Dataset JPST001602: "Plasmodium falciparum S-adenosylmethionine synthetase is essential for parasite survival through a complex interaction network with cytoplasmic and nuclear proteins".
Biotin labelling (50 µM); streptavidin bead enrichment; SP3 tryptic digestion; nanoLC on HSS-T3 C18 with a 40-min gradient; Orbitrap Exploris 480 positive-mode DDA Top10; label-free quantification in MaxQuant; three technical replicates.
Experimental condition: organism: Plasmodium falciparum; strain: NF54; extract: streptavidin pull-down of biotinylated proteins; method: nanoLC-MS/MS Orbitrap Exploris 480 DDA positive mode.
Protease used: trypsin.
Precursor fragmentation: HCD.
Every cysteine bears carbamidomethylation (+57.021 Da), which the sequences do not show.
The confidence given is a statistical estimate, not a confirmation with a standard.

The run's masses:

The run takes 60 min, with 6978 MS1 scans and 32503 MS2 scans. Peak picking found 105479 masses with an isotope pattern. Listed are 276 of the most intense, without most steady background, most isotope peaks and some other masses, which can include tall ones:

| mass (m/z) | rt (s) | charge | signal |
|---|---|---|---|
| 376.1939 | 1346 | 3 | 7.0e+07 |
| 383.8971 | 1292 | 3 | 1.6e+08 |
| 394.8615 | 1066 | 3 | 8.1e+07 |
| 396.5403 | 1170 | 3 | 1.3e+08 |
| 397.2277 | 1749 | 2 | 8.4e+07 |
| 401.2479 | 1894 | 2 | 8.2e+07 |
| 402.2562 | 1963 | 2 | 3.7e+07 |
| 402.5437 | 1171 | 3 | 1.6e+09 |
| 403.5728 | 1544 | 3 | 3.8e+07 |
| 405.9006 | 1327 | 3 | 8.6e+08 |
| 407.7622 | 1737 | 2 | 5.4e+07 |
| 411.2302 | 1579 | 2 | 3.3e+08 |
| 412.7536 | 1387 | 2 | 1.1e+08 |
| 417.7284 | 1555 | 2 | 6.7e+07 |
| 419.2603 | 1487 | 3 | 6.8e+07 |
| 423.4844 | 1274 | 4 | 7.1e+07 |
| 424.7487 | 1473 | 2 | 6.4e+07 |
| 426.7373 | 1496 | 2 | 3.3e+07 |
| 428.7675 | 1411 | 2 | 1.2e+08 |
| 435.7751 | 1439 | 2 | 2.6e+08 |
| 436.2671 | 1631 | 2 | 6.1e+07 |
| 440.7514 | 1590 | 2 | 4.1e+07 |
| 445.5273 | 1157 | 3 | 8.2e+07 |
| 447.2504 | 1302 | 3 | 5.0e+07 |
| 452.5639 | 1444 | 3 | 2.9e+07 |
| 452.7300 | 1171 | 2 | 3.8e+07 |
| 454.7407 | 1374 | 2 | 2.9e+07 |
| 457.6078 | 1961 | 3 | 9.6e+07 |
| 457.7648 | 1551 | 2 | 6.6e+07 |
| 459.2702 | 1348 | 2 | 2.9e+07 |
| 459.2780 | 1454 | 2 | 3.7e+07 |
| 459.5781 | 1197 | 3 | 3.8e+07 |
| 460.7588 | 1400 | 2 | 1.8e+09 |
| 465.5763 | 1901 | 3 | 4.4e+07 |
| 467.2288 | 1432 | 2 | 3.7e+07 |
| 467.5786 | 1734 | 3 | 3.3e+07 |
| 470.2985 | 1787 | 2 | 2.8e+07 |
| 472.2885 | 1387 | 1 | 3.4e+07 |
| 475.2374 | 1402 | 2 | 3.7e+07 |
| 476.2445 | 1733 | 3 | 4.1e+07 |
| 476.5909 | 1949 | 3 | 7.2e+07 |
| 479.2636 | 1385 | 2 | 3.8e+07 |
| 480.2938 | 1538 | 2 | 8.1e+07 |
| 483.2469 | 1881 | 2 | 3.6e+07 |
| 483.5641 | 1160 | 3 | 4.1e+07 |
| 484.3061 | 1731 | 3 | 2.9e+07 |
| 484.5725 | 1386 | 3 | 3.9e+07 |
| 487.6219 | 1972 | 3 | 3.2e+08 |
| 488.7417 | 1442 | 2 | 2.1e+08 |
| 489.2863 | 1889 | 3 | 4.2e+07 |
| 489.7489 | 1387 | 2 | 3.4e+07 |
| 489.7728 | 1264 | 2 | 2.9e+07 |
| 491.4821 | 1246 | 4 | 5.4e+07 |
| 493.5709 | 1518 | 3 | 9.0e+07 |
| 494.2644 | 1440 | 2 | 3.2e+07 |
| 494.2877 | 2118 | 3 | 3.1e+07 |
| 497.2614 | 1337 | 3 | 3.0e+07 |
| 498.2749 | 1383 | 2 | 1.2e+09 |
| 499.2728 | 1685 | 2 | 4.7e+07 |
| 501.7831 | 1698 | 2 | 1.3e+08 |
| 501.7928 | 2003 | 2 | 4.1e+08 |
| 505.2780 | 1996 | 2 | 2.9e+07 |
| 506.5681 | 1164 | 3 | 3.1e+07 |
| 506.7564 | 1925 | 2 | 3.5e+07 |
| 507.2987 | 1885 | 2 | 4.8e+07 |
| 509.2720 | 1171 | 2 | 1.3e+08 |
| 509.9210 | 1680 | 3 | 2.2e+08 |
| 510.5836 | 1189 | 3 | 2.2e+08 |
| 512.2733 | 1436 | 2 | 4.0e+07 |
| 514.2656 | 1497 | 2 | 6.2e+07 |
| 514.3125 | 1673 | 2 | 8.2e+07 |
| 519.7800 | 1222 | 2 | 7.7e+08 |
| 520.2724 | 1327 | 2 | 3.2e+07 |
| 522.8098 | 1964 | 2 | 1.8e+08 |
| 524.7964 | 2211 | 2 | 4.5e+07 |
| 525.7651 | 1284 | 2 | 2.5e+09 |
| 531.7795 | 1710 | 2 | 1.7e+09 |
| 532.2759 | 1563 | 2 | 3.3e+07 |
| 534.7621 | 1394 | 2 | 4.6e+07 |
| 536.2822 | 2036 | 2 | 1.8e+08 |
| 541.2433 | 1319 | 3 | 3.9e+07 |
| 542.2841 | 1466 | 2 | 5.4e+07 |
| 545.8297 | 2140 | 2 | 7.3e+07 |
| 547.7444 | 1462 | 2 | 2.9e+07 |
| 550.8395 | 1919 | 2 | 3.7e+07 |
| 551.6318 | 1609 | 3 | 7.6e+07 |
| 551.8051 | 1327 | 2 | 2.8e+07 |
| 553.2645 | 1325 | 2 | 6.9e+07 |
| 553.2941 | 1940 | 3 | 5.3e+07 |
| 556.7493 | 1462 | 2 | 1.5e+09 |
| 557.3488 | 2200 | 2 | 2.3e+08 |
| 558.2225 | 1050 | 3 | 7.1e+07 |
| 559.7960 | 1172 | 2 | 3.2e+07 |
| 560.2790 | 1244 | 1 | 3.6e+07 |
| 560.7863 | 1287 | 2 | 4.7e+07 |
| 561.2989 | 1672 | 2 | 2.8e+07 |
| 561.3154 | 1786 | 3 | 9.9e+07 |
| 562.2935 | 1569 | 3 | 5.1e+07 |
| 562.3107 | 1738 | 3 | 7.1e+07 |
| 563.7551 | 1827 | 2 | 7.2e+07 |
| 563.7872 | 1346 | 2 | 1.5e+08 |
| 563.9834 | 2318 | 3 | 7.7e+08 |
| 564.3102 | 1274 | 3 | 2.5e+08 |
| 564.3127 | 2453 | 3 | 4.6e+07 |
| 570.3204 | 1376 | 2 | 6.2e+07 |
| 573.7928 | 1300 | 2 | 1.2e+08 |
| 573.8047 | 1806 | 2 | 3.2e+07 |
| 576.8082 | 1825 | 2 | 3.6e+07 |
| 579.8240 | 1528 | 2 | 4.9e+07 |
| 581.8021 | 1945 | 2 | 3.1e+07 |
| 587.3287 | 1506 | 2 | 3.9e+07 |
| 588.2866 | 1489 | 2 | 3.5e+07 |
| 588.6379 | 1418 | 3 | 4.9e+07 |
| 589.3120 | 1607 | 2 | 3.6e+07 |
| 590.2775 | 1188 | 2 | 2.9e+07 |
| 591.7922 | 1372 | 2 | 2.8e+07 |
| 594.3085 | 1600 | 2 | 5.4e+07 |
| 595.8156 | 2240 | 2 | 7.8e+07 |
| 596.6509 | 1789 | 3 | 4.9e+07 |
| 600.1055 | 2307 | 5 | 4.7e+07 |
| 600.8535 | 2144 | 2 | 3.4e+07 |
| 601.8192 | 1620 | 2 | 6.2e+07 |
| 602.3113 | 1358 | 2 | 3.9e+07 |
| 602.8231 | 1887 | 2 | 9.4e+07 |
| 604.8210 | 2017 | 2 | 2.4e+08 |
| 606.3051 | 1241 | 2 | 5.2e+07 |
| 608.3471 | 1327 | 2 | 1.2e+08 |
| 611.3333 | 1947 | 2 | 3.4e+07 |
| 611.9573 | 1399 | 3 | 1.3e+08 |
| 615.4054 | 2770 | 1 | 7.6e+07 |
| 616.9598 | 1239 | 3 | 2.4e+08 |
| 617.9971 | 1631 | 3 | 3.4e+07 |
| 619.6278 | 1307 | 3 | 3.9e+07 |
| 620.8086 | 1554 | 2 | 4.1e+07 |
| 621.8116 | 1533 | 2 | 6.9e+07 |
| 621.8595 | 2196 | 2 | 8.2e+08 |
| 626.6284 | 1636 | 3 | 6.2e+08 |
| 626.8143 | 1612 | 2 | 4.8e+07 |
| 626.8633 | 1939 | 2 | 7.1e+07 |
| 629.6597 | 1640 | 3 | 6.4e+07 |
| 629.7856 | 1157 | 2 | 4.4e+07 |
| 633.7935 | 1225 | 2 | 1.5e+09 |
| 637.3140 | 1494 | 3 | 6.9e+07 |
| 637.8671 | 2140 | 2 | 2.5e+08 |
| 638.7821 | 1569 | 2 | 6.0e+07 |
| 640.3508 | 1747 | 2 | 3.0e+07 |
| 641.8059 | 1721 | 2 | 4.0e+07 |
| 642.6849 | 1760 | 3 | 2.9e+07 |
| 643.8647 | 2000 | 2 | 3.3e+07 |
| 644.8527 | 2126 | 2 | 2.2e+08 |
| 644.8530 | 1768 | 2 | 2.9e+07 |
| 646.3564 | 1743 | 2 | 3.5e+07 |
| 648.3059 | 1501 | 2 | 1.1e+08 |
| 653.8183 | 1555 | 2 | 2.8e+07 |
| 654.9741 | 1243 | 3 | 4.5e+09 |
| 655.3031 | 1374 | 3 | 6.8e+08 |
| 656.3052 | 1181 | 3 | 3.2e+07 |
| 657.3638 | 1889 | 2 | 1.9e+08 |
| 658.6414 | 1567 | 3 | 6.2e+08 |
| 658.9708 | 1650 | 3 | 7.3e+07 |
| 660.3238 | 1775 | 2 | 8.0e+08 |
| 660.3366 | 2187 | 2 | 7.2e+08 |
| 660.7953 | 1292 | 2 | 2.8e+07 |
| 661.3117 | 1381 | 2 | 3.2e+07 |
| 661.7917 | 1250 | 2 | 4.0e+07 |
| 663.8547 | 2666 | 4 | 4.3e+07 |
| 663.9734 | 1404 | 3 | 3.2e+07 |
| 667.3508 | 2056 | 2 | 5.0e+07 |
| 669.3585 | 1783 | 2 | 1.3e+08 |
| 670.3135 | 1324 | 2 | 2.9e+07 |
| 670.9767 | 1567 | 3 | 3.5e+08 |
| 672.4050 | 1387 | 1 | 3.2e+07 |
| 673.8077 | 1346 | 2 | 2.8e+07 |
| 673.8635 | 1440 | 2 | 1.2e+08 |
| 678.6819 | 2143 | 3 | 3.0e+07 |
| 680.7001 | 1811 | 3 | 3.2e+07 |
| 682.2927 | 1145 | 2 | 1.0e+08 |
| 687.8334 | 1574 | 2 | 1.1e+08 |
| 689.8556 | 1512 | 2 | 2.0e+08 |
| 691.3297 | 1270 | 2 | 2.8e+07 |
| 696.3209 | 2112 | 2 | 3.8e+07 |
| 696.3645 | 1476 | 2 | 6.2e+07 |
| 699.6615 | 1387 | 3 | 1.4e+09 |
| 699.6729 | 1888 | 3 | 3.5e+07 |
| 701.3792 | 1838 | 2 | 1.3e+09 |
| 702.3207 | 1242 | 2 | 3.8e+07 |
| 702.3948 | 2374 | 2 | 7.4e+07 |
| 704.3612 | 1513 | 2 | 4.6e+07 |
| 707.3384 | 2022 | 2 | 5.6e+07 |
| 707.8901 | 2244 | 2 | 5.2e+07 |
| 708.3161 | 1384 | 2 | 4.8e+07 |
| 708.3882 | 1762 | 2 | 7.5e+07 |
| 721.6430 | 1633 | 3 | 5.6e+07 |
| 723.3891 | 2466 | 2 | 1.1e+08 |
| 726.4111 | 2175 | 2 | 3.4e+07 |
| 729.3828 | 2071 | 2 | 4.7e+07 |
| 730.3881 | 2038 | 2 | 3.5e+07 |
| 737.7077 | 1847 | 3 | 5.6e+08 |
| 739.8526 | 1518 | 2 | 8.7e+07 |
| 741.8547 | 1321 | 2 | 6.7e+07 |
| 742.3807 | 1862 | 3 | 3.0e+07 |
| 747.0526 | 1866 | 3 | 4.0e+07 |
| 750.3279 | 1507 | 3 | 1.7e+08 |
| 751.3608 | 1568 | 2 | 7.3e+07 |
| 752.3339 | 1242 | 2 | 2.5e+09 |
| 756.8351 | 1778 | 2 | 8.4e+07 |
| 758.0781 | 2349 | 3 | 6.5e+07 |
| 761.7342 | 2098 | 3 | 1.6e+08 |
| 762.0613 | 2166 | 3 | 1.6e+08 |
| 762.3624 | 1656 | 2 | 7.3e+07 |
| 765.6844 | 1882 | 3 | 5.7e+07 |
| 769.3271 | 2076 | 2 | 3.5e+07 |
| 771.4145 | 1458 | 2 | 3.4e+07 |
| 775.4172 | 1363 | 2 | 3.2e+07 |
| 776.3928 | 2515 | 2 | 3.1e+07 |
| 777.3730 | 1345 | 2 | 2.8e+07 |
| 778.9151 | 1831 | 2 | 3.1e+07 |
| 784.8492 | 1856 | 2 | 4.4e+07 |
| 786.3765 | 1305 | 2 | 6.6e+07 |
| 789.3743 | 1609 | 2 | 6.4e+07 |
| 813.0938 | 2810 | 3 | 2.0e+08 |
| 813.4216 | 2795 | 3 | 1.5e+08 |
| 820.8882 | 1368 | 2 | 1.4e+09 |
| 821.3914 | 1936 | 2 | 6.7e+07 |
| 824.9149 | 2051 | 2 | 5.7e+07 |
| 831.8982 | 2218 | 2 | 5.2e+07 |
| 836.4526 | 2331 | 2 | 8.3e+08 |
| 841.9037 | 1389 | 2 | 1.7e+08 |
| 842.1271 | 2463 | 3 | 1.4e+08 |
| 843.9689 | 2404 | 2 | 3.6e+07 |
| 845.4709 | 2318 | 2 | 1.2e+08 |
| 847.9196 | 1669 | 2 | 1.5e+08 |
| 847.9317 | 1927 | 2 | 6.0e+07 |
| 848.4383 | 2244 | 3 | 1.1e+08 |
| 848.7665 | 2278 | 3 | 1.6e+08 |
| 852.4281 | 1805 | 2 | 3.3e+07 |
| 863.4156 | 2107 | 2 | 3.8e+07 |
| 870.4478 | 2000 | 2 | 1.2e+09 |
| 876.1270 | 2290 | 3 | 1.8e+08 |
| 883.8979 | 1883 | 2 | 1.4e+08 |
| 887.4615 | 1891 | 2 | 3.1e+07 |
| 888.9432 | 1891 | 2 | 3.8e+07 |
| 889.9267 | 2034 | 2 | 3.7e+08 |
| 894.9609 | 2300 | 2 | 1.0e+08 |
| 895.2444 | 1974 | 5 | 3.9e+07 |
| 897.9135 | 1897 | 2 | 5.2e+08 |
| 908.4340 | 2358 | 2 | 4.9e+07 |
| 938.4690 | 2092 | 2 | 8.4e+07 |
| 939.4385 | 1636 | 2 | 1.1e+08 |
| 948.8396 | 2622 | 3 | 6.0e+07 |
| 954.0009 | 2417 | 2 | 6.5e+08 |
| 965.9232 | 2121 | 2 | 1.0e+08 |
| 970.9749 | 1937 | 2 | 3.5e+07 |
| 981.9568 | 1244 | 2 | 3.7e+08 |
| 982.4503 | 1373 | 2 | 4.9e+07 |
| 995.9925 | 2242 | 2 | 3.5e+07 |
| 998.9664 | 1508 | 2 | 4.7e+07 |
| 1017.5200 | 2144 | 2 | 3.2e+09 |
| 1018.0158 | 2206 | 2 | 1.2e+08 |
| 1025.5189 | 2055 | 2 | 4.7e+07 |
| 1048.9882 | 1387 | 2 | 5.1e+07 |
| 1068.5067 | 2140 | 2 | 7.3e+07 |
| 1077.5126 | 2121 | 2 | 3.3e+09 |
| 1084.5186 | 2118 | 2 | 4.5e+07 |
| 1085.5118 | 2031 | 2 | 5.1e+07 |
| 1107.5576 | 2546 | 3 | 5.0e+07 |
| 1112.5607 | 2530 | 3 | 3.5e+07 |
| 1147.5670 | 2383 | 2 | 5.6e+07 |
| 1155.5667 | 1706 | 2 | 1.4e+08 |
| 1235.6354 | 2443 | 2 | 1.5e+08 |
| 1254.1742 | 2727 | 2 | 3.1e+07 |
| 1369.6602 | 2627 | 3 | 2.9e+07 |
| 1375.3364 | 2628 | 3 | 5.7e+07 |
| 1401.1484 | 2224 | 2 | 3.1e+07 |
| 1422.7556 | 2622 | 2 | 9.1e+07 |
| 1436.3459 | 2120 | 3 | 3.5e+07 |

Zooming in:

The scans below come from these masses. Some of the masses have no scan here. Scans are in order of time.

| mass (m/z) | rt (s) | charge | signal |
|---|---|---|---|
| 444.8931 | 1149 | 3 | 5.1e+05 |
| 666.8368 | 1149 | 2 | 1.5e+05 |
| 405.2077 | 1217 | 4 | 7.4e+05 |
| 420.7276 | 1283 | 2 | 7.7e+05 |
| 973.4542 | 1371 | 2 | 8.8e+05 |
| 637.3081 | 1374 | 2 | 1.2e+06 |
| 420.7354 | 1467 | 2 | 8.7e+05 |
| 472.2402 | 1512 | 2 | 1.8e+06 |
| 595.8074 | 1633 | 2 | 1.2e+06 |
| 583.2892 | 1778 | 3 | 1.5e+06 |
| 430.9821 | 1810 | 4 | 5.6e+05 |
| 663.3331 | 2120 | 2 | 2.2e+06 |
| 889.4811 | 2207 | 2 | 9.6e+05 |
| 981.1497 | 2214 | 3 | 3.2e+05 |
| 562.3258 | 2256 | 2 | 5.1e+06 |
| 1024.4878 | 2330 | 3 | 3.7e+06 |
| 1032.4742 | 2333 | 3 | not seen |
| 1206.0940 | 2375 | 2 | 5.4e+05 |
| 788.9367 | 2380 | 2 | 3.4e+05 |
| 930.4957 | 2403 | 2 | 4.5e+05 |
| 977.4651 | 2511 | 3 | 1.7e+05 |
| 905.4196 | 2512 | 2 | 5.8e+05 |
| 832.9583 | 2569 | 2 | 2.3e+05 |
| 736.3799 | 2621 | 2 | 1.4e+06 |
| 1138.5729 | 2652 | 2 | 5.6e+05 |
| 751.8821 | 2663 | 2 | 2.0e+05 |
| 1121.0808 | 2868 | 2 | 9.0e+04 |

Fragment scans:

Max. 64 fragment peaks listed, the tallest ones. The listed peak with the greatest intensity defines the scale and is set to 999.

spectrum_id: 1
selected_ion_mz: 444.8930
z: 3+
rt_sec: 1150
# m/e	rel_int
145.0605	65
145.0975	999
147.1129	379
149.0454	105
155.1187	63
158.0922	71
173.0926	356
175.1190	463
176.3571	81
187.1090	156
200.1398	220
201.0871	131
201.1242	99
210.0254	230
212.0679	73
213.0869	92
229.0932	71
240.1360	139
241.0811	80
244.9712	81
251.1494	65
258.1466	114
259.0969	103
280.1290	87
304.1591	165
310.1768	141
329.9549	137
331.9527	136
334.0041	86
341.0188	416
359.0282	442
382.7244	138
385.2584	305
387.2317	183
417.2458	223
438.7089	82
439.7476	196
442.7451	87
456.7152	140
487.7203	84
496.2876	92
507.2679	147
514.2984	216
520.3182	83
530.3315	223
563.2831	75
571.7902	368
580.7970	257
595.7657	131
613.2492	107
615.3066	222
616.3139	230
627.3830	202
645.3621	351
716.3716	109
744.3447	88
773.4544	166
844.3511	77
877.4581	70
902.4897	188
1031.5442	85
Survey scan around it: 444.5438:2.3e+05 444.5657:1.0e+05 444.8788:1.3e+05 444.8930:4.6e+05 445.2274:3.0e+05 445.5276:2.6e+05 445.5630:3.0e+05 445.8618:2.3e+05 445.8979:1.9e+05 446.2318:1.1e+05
Fragment annotation: y1 +R = 175.1190, y2 +E = 304.1591, y3 +L = 417.2458, y4 +I = 530.3315, y5 +D = 645.3621, y6 +K = 773.4544, y6^2 = 387.2317, y7 +E = 902.4897, y8 +E = 1031.5442, y9^2 +E = 580.7970, y10^2 +A = 616.3139, b2 +TA = 173.0926, y1-NH3 = 158.0922, y7-H2O^2 = 442.7451, y8-H2O^2 = 507.2679, y9-H2O^2 = 571.7902, a2 = 145.0975, int. AE = 201.0871, int. EK-H2O = 240.1360, int. EK = 258.1466
Best match: TAEEEKDILER
Probability correct: 99%
Competing matches: none found

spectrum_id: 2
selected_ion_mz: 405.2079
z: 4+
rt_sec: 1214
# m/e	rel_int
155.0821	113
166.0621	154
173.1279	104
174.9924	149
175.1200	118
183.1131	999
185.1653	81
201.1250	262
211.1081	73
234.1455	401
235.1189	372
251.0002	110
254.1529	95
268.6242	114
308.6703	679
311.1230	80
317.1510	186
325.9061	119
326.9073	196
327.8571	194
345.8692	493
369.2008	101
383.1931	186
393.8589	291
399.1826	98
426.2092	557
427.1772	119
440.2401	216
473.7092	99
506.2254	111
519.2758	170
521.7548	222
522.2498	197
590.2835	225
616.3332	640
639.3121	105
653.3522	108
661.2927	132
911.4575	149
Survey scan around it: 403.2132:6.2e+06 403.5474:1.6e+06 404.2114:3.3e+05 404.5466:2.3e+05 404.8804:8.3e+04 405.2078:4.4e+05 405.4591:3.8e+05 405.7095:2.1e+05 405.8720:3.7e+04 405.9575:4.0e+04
Fragment annotation: y2 +SK = 234.1455, y5 +GVE = 519.2758, y6 +P = 616.3332, y6^2 = 308.6703, y9 +GTH = 911.4575, y10^2 +M = 521.7548, y11^2 +H = 590.2835, y11^3 = 393.8589, y12^3 +P = 426.2092, b2-H2O = 211.1081, a2 = 201.1250, int. PG = 155.0821, int. PH = 235.1189, int. PGV = 254.1529, int. PGVE = 383.1931, int. HMGT = 427.1772, int. PHMGTH = 661.2927
Best match: EVLPHMGTHPGVESK
Probability correct: 99%
Competing matches: none found

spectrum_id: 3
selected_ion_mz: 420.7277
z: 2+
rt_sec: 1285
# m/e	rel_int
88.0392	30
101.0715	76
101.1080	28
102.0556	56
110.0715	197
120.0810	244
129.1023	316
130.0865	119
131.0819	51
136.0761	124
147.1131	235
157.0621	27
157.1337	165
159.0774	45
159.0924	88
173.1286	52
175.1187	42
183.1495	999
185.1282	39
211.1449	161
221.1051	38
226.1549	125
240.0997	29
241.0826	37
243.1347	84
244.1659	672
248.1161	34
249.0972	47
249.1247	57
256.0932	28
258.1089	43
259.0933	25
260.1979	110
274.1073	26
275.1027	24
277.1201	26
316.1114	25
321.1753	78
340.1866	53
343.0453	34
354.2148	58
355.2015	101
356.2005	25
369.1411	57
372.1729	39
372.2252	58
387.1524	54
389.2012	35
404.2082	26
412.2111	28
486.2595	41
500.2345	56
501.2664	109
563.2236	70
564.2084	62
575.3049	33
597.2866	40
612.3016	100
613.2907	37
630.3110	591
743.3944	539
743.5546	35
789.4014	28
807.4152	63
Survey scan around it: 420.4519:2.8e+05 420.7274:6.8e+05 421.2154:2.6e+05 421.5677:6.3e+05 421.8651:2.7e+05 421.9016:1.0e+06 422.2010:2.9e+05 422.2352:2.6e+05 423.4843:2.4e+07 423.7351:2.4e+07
Fragment annotation: y1 +K = 147.1131, y2 +P = 244.1659, y3 +Q = 372.2252, y4 +E = 501.2664, y5 +E = 630.3110, y6 +I = 743.3944, b2 +PI = 211.1449, b3 +E = 340.1866, b5 +EQ = 597.2866, y1-H2O = 129.1023, y1-NH3 = 130.0865, y2-H2O = 226.1549, y3-H2O = 354.2148, y3-NH3 = 355.2015, y5-H2O = 612.3016, a2 = 183.1495, p-NH3^2 = 412.2111, int. EQ-H2O = 240.0997, int. EE-H2O = 241.0826, int. IE = 243.1347, int. EQ = 258.1089, int. EE = 259.0933, int. EEQ-H2O = 369.1411, int. EEQ = 387.1524, int. IEEQ = 500.2345, Q immonium = 101.0715, K immonium = 101.1080, E immonium = 102.0556
Best match: PIEEQPK
Probability correct: 99%
Competing matches: none found

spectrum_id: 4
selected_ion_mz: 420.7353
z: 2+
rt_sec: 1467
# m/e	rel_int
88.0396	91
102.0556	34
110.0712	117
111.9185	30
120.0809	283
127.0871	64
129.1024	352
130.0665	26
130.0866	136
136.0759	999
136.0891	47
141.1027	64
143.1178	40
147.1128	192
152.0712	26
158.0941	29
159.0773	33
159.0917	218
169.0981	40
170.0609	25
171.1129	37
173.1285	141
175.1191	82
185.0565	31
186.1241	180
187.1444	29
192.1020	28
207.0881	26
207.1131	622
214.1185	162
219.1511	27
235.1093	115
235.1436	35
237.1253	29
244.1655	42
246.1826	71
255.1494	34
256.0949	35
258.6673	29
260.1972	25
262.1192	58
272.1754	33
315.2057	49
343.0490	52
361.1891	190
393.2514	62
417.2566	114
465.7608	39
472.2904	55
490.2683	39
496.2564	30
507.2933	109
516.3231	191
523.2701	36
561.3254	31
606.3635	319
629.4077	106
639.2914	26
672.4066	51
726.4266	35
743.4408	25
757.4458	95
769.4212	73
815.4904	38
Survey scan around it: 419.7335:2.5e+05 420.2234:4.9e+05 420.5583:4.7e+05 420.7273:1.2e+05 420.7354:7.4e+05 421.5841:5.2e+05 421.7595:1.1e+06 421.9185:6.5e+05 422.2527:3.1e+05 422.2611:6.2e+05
Fragment annotation: y1 +K = 147.1128, y2 +V = 246.1826, y3 +F = 393.2514, y4 +N = 507.2933, y5 +V = 606.3635, y6 +Y = 769.4212, b2 +AY = 235.1093, y1-H2O = 129.1024, y1-NH3 = 130.0866, y4-NH3 = 490.2683, a2 = 207.1131, int. VN-CO = 186.1241, int. VN = 214.1185, int. NF = 262.1192, int. VNF = 361.1891, F immonium = 120.0809, Y immonium = 136.0759
Best match: AYVNFVK
Probability correct: 99%
Competing matches: none found

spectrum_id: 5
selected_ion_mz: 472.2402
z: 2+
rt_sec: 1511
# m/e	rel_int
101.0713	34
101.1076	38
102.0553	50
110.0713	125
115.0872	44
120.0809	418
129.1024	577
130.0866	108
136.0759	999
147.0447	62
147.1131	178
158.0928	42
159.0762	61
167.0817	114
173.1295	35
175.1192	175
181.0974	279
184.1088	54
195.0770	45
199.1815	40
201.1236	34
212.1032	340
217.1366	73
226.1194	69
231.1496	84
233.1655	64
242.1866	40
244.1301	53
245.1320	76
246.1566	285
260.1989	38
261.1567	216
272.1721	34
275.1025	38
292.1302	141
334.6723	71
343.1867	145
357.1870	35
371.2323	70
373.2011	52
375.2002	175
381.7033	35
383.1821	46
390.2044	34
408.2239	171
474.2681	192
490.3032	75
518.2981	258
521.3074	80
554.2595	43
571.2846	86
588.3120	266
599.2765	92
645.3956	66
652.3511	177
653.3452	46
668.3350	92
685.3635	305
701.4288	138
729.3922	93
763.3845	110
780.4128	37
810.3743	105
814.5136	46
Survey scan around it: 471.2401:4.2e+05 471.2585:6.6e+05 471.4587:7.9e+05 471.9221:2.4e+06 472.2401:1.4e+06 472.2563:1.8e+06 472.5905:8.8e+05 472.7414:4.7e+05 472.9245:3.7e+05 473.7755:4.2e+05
Fragment annotation: y1 +K = 147.1131, y2 +N = 261.1567, y3 +F = 408.2239, y4 +I = 521.3074, y5 +M = 652.3511, y6 +Q = 780.4128, b2 +YQ = 292.1302, y1-H2O = 129.1024, y1-NH3 = 130.0866, y2-NH3 = 244.1301, y6-NH3 = 763.3845, b2-NH3 = 275.1025, Q immonium = 101.0713, K immonium = 101.1076, F immonium = 120.0809, Y immonium = 136.0759
Best match: YQMIFNK
Probability correct: 99%
Competing matches: none found
Likely co-fragmented peptide: KIEFPNPNVEAR/3 at m/z 471.92, with y1 = 175.1192, b2 = 242.1866, y2 = 246.1566, b3 = 371.2323, y3 = 375.2002, y4 = 474.2681, b4 = 518.2981, y5 = 588.3120, y6 = 685.3635, b6 = 729.3922

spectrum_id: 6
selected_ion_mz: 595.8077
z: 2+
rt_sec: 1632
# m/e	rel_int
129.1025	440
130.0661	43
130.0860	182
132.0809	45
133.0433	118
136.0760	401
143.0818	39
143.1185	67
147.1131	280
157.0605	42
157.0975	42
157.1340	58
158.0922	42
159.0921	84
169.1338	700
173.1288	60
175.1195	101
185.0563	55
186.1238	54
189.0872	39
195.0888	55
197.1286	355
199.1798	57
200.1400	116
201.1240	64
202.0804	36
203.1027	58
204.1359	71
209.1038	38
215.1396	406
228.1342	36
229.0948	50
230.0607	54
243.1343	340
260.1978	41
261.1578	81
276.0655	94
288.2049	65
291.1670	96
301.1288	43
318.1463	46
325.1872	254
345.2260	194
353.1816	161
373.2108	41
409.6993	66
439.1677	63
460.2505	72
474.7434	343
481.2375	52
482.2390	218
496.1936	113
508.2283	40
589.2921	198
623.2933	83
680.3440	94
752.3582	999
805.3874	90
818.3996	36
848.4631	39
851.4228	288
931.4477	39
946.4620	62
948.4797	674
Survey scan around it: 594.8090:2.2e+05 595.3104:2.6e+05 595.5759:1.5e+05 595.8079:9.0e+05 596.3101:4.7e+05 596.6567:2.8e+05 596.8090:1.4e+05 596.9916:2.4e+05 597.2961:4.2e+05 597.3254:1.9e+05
Fragment annotation: y1 +R = 175.1195, y3 +LG = 345.2260, y4 +D = 460.2505, y5 +E = 589.2921, y6 +Y = 752.3582, y7 +V = 851.4228, y8 +P = 948.4797, y8^2 = 474.7434, b2 +LE = 243.1343, y1-NH3 = 158.0922, y8-NH3 = 931.4477, a2 = 215.1396, int. PV-CO = 169.1338, int. PV = 197.1286, Y immonium = 136.0760
Best match: LEPVYEDLGR
Probability correct: 99%
Competing matches: none found

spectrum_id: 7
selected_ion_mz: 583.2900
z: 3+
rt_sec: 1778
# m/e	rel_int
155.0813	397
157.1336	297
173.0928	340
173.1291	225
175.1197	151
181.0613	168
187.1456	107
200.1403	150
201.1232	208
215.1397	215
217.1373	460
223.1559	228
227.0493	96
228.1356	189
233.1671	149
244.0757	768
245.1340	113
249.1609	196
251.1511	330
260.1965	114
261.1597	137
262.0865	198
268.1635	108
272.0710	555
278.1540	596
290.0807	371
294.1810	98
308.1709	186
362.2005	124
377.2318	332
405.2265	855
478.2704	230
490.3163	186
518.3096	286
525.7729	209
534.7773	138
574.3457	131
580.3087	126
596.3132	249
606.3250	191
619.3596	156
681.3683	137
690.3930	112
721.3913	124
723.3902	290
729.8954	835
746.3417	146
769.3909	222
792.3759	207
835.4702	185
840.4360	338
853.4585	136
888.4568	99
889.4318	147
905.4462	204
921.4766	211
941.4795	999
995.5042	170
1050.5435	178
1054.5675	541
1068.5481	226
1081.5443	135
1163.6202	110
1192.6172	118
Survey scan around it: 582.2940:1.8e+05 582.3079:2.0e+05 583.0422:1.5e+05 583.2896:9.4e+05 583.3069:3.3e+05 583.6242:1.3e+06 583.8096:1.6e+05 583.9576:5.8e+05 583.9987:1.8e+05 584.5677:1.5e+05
Fragment annotation: y2 +MK = 278.1540, y4 +SI = 478.2704, y5 +Q = 606.3250, y6 +Y = 769.3909, y7 +A = 840.4360, y8 +T = 941.4795, y9 +I = 1054.5675, y10^2 +H = 596.3132, y12^2 +GL = 681.3683, y13^2 +P = 729.8954, b2 +EC = 290.0807, b2-H2O = 272.0710, b14-H2O^2 = 792.3759, a2 = 262.0865, int. GLH = 308.1709, int. PGLH = 405.2265, int. PGLHI = 518.3096, int. PGLHIT = 619.3596
Best match: ECPGLHITAYQSIMK
Probability correct: 99%
Competing matches: none found

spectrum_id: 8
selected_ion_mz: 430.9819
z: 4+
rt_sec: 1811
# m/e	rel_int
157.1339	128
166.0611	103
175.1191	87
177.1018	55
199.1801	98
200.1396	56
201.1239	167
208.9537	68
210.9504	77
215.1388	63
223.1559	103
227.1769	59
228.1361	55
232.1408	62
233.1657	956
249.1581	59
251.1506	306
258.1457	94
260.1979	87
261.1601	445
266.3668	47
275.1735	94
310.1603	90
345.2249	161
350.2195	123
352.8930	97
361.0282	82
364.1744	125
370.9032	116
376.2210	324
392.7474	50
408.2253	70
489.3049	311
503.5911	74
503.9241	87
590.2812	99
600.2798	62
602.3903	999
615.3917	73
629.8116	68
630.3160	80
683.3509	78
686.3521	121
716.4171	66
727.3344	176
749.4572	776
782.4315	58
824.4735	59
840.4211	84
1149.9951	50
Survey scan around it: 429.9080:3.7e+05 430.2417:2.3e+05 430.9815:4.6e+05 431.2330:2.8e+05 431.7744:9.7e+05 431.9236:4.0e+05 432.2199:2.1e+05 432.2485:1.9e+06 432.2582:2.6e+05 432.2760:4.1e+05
Fragment annotation: y5 = 590.2812, y6 +H = 727.3344, y6^2 = 364.1744, y7 +I = 840.4211, y11^2 = 629.8116, y12^2 +I = 686.3521, y13^3 +H = 503.5911, b3 +VIH = 350.2195, b7 = 782.4315, y2-H2O = 258.1457, y13^3+i = 503.9241, y11^2+i = 630.3160
Best match: VIHIGFDVIHAENEK
Probability correct: 90%
Competing matches: none found

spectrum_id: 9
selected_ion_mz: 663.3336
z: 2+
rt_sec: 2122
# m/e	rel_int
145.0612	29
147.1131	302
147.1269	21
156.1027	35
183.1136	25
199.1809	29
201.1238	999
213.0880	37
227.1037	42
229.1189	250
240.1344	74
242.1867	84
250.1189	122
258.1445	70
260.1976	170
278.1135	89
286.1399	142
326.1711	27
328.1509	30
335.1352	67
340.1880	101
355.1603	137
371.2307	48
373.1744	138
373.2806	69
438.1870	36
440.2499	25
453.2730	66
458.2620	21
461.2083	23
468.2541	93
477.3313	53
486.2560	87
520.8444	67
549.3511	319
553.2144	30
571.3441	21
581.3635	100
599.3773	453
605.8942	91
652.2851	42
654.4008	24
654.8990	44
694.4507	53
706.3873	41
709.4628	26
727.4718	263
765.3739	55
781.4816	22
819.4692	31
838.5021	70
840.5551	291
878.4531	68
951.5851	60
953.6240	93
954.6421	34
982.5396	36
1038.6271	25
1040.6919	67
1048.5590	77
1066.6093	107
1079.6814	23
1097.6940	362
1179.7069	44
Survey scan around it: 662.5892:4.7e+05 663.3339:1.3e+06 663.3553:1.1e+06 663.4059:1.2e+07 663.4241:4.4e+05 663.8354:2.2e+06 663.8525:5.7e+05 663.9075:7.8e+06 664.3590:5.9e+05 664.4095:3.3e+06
Fragment annotation: y1 +K = 147.1131, y3 +MC = 438.1870, y4 +D = 553.2144, y5 +V = 652.2851, y6 +L = 765.3739, y7 +L = 878.4531, y9 +GI = 1048.5590, b2 +NY = 278.1135, b3 +G = 335.1352, a2 = 250.1189
Best match: NYGILLVDMCK
Probability correct: 90%
Competing matches: none found
Likely co-fragmented peptide: DIGSLLKPEILK/2 at m/z 663.41, with b2 = 229.1189, y2 = 260.1976, b3 = 286.1399, b4 = 373.1744, y3 = 373.2806, b5 = 486.2560, y5 = 599.3773, y6 = 727.4718, y7 = 840.5551, y10 = 1097.6940, b11 = 1179.7069

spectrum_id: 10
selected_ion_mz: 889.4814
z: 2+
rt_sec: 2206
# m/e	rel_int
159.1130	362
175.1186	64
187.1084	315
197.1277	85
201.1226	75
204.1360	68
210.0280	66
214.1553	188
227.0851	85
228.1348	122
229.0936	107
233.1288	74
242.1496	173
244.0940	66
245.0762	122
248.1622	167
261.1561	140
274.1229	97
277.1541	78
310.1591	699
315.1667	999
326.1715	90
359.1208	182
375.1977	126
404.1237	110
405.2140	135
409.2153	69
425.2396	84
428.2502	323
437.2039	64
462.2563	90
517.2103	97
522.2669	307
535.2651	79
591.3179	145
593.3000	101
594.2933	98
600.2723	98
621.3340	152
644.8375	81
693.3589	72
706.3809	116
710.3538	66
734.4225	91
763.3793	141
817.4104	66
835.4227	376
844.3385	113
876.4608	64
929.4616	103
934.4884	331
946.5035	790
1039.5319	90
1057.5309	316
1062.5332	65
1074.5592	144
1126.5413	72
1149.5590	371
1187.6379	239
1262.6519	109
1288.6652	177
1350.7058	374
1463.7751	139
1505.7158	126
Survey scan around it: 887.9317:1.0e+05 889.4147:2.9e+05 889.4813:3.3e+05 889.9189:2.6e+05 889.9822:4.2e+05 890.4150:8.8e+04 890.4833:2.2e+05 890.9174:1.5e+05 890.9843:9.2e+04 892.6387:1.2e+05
Fragment annotation: y2 +NK = 261.1561, y3 +N = 375.1977, y4 +F = 522.2669, y5 +V = 621.3340, y6 +I = 734.4225, y8 +PD = 946.5035, y9 +Q = 1074.5592, y10 +I = 1187.6379, y11 +Y = 1350.7058, y12 +I = 1463.7751, b2 +SV = 187.1084, b3 +Q = 315.1667, b4 +I = 428.2502, b5 +Y = 591.3179, y8-NH3 = 929.4616, y9-NH3 = 1057.5309, a2 = 159.1130, int. QI-CO = 214.1553, int. VQ = 228.1348, int. NN = 229.0936, int. QI = 242.1496, int. IY = 277.1541, int. PDI = 326.1715, int. QIY = 405.2140, int. PDIV = 425.2396
Best match: SVQIYIQPDIVFNNK
Probability correct: 99%
Competing matches: none found

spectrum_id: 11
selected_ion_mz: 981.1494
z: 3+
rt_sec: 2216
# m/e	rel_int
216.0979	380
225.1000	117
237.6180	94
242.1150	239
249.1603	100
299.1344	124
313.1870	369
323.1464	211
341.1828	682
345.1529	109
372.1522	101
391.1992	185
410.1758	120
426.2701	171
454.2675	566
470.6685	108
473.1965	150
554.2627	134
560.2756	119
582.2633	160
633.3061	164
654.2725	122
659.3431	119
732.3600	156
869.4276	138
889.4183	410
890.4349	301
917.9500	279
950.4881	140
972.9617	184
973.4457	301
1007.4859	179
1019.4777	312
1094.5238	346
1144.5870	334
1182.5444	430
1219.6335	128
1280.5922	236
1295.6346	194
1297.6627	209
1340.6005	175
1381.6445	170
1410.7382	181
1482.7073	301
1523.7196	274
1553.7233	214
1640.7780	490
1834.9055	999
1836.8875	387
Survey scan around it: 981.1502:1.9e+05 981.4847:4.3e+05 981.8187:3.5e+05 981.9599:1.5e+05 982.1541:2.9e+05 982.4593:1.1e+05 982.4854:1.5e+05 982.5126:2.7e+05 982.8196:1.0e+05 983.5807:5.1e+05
Fragment annotation: y7 = 890.4349, y8 +E = 1019.4777, y9 +Y = 1182.5444, y10 +I = 1295.6346, y12 +NN = 1523.7196, y14^2 +TI = 869.4276, y15 +P = 1834.9055, y15^2 = 917.9500, y20^2 = 1144.5870, b2 +TN = 216.0979, b6 = 654.2725, b3-H2O = 299.1344, b5-H2O = 473.1965, int. PSG = 242.1150, int. PSGV = 341.1828, int. NIY = 391.1992, int. PSGVI = 454.2675
Best match: TNTSSYPSGVIPTINNIYENTYHDIK
Probability correct: 90%
Competing matches: none found

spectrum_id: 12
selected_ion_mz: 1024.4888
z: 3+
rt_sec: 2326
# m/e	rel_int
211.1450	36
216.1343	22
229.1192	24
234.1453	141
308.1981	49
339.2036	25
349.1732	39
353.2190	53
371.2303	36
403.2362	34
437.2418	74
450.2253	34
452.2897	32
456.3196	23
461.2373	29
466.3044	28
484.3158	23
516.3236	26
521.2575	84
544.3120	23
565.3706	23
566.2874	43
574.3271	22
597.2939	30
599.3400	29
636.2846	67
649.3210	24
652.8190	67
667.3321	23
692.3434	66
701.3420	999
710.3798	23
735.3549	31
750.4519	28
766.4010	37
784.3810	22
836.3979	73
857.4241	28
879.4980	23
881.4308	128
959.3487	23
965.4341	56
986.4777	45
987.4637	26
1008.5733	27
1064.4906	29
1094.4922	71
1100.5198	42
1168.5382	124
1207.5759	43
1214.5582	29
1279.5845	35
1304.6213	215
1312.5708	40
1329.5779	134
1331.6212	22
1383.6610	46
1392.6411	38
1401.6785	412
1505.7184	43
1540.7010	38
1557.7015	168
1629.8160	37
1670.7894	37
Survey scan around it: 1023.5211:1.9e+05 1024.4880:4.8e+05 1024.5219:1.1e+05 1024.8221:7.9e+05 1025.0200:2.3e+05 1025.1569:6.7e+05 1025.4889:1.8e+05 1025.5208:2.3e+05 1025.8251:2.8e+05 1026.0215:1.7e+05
Fragment annotation: y2 +SK = 234.1453, y3 +D = 349.1732, y4 +T = 450.2253, y5 +A = 521.2575, y6 +D = 636.2846, y7 +V = 735.3549, y8 +T = 836.3979, y9 +E = 965.4341, y10 +E = 1094.4922, y11 +L = 1207.5759, y12 +P = 1304.6213, y12^2 = 652.8190, y13 +P = 1401.6785, y13^2 = 701.3420, y15 +DL = 1629.8160, b4 = 371.2303, b5 +I = 484.3158, b6 +D = 599.3400, b8 +EE = 857.4241, b9 +E = 986.4777, b10 +N = 1100.5198, b11 +N = 1214.5582, b12 +D = 1329.5779, b14 +ID = 1557.7015, b15 +L = 1670.7894, y2-H2O = 216.1343, y13-H2O = 1383.6610, y13-H2O^2 = 692.3434, b4-H2O = 353.2190, b5-H2O = 466.3044, b7-H2O = 710.3798, b12-NH3 = 1312.5708, a5 = 456.3196, int. LP = 211.1450, int. ID = 229.1192, int. LPP = 308.1981, int. PPLE = 437.2418, int. PPLEE = 566.2874, int. PPLEET = 667.3321
Best match: LGLSIDEEENNDIDLPPLEETVDATDSK
Probability correct: 99%
Competing matches: none found

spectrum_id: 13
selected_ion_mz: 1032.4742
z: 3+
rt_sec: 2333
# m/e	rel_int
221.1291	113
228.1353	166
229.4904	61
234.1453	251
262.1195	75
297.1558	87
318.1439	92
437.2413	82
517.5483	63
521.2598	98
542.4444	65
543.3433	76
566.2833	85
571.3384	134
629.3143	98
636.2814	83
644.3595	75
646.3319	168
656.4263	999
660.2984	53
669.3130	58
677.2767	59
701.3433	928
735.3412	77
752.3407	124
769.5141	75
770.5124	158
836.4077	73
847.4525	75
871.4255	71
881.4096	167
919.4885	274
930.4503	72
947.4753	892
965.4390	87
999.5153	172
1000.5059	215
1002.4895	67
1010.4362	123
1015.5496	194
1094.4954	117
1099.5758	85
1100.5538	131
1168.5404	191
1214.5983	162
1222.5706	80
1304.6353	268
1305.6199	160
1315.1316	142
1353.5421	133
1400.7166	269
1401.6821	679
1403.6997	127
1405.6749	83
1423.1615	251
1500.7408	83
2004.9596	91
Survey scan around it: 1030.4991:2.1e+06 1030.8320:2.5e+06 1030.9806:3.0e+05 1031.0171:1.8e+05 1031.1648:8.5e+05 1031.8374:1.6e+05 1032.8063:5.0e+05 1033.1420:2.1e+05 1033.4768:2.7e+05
Fragment annotation: y2 +SK = 234.1453, y5 +ATD = 521.2598, y6 +D = 636.2814, y7 +V = 735.3412, y8 +T = 836.4077, y9 +E = 965.4390, y10 +E = 1094.4954, y12 +PL = 1304.6353, y13 +P = 1401.6821, y13^2 = 701.3433, b7 = 752.3407, b9 +EE = 1010.4362, b12 +NND = 1353.5421, int. PPLE = 437.2413, int. PPLEE = 566.2833
Best match: LGLSIDEEENNDIDLPPLEETVDATDSK with an aluminium ion in place of three protons (+23.958 Da) (unlocalised)
Probability correct: 40%
Competing matches: none found

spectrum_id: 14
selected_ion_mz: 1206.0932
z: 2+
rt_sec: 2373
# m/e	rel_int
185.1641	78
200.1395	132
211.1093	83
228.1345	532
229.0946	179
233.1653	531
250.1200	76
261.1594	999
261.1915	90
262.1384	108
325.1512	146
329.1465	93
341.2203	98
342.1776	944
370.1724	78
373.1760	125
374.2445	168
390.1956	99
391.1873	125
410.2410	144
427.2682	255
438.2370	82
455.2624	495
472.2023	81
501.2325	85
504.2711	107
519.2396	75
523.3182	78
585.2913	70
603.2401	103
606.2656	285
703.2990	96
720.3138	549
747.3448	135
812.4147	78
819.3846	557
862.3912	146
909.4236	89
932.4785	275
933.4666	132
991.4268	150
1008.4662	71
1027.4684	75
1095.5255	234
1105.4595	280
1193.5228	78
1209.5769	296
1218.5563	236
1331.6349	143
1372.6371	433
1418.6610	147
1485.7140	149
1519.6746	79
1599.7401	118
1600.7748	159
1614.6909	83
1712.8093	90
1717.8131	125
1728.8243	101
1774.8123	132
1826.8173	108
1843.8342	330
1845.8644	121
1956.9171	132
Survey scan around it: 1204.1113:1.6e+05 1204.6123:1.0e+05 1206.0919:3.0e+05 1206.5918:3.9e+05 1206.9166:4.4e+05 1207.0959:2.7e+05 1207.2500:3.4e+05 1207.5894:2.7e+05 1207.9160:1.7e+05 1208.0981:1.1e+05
Fragment annotation: y2 +NK = 261.1594, y3 +E = 390.1956, y4 +E = 519.2396, y5 +S = 606.2656, y6 +N = 720.3138, y7 +V = 819.3846, y8 +I = 932.4785, y9 +Y = 1095.5255, y10 +N = 1209.5769, y11 +Y = 1372.6371, y12 +L = 1485.7140, y13 +N = 1599.7401, y14 +E = 1728.8243, y15 +D = 1843.8342, y16 +I = 1956.9171, b2 +IN = 228.1345, b3 +N = 342.1776, b4 +L = 455.2624, b7 +IDE = 812.4147, y3-NH3 = 373.1760, y4-H2O = 501.2325, y6-NH3 = 703.2990, y15-NH3 = 1826.8173, b2-NH3 = 211.1093, b3-NH3 = 325.1512, b4-NH3 = 438.2370, b8-NH3 = 909.4236, a2 = 200.1395, a4 = 427.2682, int. NN = 229.0946, int. NLI = 341.2203, int. IDEN = 472.2023
Best match: INNLIDENLYNYIVNSEENK
Probability correct: 99%
Competing matches: none found

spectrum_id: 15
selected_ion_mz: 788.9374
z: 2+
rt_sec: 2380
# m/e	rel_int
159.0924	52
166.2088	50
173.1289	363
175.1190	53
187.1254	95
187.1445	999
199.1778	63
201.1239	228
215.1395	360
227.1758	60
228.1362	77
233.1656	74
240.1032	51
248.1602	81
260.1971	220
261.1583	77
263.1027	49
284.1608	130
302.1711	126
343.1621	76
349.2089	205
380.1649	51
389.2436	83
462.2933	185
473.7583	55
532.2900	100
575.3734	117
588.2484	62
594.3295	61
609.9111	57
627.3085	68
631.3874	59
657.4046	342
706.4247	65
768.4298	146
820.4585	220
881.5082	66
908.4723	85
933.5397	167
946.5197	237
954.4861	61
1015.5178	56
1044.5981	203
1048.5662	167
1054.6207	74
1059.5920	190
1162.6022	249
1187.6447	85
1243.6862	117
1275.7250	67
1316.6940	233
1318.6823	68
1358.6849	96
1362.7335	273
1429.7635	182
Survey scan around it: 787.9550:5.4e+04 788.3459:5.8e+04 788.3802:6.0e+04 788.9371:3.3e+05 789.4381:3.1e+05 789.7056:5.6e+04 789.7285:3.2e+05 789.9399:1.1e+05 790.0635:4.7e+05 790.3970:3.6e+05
Fragment annotation: y2 +TK = 248.1602, y3 +T = 349.2089, y4 +I = 462.2933, y5 +I = 575.3734, y6 +M = 706.4247, y7 +N = 820.4585, y8 +L = 933.5397, y9 +D = 1048.5662, y10 +N = 1162.6022, y12 +SL = 1362.7335, b2 +TL = 215.1395, b3 +S = 302.1711, b3-H2O = 284.1608, b6-NH3 = 627.3085, a2 = 187.1445, int. LS-CO = 173.1289, int. LS = 201.1239, int. II = 227.1758, int. LN = 228.1362, int. LND = 343.1621
Best match: TLSLNDLNMIITTK
Probability correct: 99%
Competing matches: none found

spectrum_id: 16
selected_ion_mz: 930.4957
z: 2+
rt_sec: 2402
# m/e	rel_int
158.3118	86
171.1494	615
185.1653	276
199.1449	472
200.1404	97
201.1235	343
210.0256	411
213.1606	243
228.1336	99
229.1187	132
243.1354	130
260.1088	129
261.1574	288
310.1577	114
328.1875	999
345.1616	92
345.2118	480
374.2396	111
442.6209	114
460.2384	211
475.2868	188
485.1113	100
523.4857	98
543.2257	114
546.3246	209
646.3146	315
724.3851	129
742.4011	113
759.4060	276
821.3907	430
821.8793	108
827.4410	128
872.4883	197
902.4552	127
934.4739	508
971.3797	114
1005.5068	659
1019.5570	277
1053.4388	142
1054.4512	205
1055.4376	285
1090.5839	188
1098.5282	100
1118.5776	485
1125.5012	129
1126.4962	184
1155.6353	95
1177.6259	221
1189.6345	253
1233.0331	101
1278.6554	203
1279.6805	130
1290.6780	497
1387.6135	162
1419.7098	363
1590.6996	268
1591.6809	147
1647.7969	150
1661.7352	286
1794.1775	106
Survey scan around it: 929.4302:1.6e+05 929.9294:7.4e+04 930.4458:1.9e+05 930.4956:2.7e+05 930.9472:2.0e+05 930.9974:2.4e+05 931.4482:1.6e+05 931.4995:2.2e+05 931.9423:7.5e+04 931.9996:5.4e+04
Fragment annotation: y2 +NK = 261.1574, y3 +L = 374.2396, y4 +T = 475.2868, y5 +A = 546.3246, y7 +CD = 821.3907, y8 +L = 934.4739, y9 +A = 1005.5068, y10 +L = 1118.5776, y11 +A = 1189.6345, y12 +T = 1290.6780, y13 +E = 1419.7098, y15 +DI = 1647.7969, b2 +VL = 213.1606, b3 +D = 328.1875, b7 = 742.4011, b7-H2O = 724.3851, a2 = 185.1653, int. LN-CO = 200.1404, int. LD-CO = 201.1235, int. LN = 228.1336, int. LD = 229.1187, int. IE = 243.1354, int. ALC = 345.1616
Best match: VLDIETALALCDATLNK
Probability correct: 99%
Competing matches: none found

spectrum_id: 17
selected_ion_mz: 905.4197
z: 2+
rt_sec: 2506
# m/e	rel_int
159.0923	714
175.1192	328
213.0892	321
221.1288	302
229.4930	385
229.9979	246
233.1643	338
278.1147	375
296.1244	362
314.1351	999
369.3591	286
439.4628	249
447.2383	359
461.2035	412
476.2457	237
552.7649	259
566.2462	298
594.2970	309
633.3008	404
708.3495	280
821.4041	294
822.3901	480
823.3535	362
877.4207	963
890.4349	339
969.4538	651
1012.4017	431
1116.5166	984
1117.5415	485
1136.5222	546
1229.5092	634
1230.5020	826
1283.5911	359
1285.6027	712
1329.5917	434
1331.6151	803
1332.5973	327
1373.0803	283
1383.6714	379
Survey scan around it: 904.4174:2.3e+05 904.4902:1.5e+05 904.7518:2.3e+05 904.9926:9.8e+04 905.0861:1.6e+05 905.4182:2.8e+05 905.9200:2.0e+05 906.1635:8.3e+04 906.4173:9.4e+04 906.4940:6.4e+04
Fragment annotation: y3 +NWK = 447.2383, y4 +F = 594.2970, y5 +N = 708.3495, y6 +N = 822.3901, y7 +F = 969.4538, y8 +F = 1116.5166, y10 +SQ = 1331.6151, b5 = 566.2462, b2-H2O = 213.0892, b3-H2O = 314.1351, b4-H2O = 461.2035, b7-H2O = 823.3535, W immonium = 159.0923
Best match: ETTFSQFFNNFNWK
Probability correct: 99%
Competing matches: none found
Likely co-fragmented peptide: DVLDHSDDNFAVVFGAMGVNMETAR/3 at m/z 904.08, with y1 = 175.1192, y4 = 476.2457, y8 = 877.4207, y11 = 1136.5222, b11 = 1229.5092, y12 = 1283.5911

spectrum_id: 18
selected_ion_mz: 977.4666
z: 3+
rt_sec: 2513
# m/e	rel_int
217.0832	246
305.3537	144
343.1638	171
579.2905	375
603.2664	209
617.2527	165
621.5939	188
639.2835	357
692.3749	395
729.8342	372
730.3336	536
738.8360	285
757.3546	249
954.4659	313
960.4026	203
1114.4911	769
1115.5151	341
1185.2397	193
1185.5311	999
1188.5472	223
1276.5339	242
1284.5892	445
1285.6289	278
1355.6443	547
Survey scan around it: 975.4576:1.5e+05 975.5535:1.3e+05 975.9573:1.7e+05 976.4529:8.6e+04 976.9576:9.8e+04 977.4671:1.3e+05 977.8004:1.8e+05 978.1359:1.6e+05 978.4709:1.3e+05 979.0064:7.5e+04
Fragment annotation: y5 = 579.2905, y6 +I = 692.3749, y8 +FD = 954.4659, y9 +C = 1114.4911, y10 +A = 1185.5311, y11 +V = 1284.5892, y12 +A = 1355.6443, b2 +SE = 217.0832, b11^2 = 603.2664, b12 +A = 1276.5339, b14^2 +VT = 738.8360, b14-H2O^2 = 729.8342, b14-NH3^2 = 730.3336
Best match: SETGESKEEIDAVTVAVACFDIGEFAR
Probability correct: 90%
Competing matches: none found

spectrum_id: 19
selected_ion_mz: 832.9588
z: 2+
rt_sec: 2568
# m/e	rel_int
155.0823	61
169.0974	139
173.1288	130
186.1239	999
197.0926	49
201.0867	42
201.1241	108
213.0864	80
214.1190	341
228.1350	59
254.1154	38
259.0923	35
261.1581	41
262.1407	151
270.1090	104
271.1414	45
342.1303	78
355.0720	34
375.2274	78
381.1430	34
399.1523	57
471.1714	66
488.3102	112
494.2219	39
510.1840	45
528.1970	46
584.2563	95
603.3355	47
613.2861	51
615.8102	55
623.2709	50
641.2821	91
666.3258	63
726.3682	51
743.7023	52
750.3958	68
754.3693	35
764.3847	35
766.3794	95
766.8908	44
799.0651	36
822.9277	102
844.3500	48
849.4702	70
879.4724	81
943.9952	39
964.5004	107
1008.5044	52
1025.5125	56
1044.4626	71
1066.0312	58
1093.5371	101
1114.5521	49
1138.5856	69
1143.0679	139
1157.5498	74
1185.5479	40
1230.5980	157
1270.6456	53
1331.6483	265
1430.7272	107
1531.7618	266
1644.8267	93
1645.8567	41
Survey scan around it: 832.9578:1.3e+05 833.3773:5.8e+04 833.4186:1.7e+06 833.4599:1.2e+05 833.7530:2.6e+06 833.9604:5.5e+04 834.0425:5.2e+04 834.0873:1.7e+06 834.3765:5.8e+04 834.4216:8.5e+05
Fragment annotation: y2 +NK = 261.1581, y6 = 764.3847, y8 +NF = 1025.5125, y9 +I = 1138.5856, b2 +TV = 201.1241, a2 = 173.1288
Best match: TVINVINFENFLNK
Probability correct: 90%
Competing matches: none found

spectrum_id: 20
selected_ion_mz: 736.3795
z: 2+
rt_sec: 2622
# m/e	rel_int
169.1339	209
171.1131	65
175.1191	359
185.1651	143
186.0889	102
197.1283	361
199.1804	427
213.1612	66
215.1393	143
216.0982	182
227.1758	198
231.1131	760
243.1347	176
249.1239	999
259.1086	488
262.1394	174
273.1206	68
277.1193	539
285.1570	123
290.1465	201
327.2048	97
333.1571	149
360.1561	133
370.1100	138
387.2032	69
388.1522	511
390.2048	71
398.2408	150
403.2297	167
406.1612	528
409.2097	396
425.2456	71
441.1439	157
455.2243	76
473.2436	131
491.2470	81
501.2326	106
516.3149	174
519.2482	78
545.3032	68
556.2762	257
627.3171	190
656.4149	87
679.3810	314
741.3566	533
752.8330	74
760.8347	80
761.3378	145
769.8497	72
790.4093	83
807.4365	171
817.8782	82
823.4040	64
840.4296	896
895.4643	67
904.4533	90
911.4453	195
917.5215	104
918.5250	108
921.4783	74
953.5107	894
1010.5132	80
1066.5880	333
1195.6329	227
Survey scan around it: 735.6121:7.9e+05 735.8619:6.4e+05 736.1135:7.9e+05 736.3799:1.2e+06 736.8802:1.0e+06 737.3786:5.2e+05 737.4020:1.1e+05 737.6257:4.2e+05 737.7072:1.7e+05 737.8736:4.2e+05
Fragment annotation: y2 +DK = 262.1394, y3 +F = 409.2097, y4 +F = 556.2762, y5 +A = 627.3171, y6 +N = 741.3566, y7 +V = 840.4296, y8 +I = 953.5107, y9 +I = 1066.5880, y10 +E = 1195.6329, b2 +EF = 277.1193, b3 +E = 406.1612, b4 +I = 519.2482, y7-NH3 = 823.4040, b2-H2O = 259.1086, b3-H2O = 388.1522, b4-H2O = 501.2326, a2 = 249.1239, a4 = 491.2470, int. IV-CO = 185.1651, int. NA = 186.0889, int. II-CO = 199.1804, int. IV = 213.1612, int. EI-CO = 215.1393, int. II = 227.1758, int. EI = 243.1347, int. VNA = 285.1570, int. IVN = 327.2048, int. NAF = 333.1571, int. FEI = 390.2048, int. IVNA = 398.2408
Best match: EFEIIVNAFFDK
Probability correct: 99%
Competing matches: none found

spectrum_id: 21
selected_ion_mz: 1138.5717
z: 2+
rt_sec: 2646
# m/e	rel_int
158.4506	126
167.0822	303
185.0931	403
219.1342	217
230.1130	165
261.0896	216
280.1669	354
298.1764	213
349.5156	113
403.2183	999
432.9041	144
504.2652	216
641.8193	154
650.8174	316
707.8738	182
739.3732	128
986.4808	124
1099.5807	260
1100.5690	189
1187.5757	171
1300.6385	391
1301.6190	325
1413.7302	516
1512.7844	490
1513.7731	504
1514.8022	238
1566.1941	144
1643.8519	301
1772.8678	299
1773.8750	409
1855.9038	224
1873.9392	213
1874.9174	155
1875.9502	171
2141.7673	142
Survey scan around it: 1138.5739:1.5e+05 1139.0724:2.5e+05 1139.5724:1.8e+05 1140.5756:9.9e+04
Fragment annotation: y2 +IS = 219.1342, y4 +PS = 403.2183, y5 +T = 504.2652, b8 = 986.4808, b9 +L = 1099.5807, b11 +SN = 1300.6385, b11^2 = 650.8174, b12 +I = 1413.7302, b13 +V = 1512.7844, b14 +M = 1643.8519, b15 +E = 1772.8678, b16 +T = 1873.9392, b11-H2O^2 = 641.8193, b16-H2O = 1855.9038, int. PS-H2O = 167.0822, int. PS = 185.0931, int. TQ = 230.1130, int. ME = 261.0896, int. PSI-H2O = 280.1669, int. PSI = 298.1764, b15+i = 1773.8750
Best match: ILTQMFDHLSNIVMETPSIS
Probability correct: 90%
Competing matches: none found

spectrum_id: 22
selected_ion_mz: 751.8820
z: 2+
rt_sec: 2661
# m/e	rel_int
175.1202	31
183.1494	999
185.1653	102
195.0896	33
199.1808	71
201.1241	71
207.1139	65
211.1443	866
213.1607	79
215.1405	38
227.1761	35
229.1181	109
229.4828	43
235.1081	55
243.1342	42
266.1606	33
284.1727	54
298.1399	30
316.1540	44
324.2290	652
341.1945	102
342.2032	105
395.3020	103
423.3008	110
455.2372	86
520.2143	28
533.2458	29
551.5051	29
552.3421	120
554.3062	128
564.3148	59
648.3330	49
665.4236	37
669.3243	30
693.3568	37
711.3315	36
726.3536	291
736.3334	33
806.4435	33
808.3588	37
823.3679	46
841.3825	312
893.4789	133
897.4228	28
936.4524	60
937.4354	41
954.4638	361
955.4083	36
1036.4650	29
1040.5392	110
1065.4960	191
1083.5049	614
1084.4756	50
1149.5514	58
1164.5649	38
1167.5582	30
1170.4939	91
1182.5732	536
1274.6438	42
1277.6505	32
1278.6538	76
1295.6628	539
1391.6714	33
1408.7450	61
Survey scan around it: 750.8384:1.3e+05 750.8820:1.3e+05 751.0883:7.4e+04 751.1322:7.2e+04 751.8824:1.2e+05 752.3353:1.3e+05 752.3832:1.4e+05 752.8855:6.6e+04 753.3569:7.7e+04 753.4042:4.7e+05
Fragment annotation: y1 +R = 175.1202, y4 +FLE = 564.3148, y5 +E = 693.3568, y6 +L = 806.4435, y7 +S = 893.4789, y8 +F = 1040.5392, y10 +SF = 1274.6438, b2 +LD = 229.1181, b3 +S = 316.1540, b3-H2O = 298.1399, a2 = 201.1241
Best match: LDSFFSLEFLER
Probability correct: 90%
Competing matches: none found

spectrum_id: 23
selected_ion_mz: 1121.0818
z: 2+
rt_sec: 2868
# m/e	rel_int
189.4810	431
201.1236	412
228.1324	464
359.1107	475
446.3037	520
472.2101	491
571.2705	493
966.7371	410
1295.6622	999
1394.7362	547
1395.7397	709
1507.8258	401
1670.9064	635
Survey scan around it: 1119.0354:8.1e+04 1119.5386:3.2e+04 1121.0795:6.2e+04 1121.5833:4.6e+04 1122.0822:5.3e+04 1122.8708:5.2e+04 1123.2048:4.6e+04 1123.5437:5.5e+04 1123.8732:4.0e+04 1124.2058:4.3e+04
Fragment annotation: y4 = 446.3037, y11 = 1295.6622, y12 +V = 1394.7362, y13 +L = 1507.8258, y14 +Y = 1670.9064, b4 = 472.2101, b5 +V = 571.2705, a2 = 201.1236, y12+i = 1395.7397
Best match: LDENVYLVDCFTNVISVIK
Probability correct: 90%
Competing matches: none found

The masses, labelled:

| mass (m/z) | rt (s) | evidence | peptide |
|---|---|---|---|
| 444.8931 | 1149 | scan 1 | TAEEEKDILER |
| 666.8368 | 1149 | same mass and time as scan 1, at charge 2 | TAEEEKDILER |
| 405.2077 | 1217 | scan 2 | EVLPHMGTHPGVESK |
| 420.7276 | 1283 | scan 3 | PIEEQPK |
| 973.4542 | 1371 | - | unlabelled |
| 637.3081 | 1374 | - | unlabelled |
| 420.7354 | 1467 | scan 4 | AYVNFVK |
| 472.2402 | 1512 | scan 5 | YQMIFNK |
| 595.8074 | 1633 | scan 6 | LEPVYEDLGR |
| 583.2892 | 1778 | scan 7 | ECPGLHITAYQSIMK |
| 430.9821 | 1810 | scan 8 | VIHIGFDVIHAENEK |
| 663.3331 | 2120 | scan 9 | NYGILLVDMCK |
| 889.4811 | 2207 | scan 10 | SVQIYIQPDIVFNNK |
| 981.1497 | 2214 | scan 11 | TNTSSYPSGVIPTINNIYENTYHDIK |
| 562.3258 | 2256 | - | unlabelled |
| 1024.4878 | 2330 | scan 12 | LGLSIDEEENNDIDLPPLEETVDATDSK |
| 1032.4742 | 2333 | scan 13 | LGLSIDEEENNDIDLPPLEETVDATDSK with an aluminium ion in place of three protons (+23.958 Da); the site is not settled (only a guess) |
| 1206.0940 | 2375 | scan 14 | INNLIDENLYNYIVNSEENK |
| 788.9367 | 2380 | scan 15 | TLSLNDLNMIITTK |
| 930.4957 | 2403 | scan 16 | VLDIETALALCDATLNK |
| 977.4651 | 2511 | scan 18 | SETGESKEEIDAVTVAVACFDIGEFAR |
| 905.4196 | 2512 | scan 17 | ETTFSQFFNNFNWK |
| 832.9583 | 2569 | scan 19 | TVINVINFENFLNK |
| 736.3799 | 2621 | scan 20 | EFEIIVNAFFDK |
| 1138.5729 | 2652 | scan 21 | ILTQMFDHLSNIVMETPSIS |
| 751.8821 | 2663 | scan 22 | LDSFFSLEFLER |
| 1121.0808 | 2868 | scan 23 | LDENVYLVDCFTNVISVIK |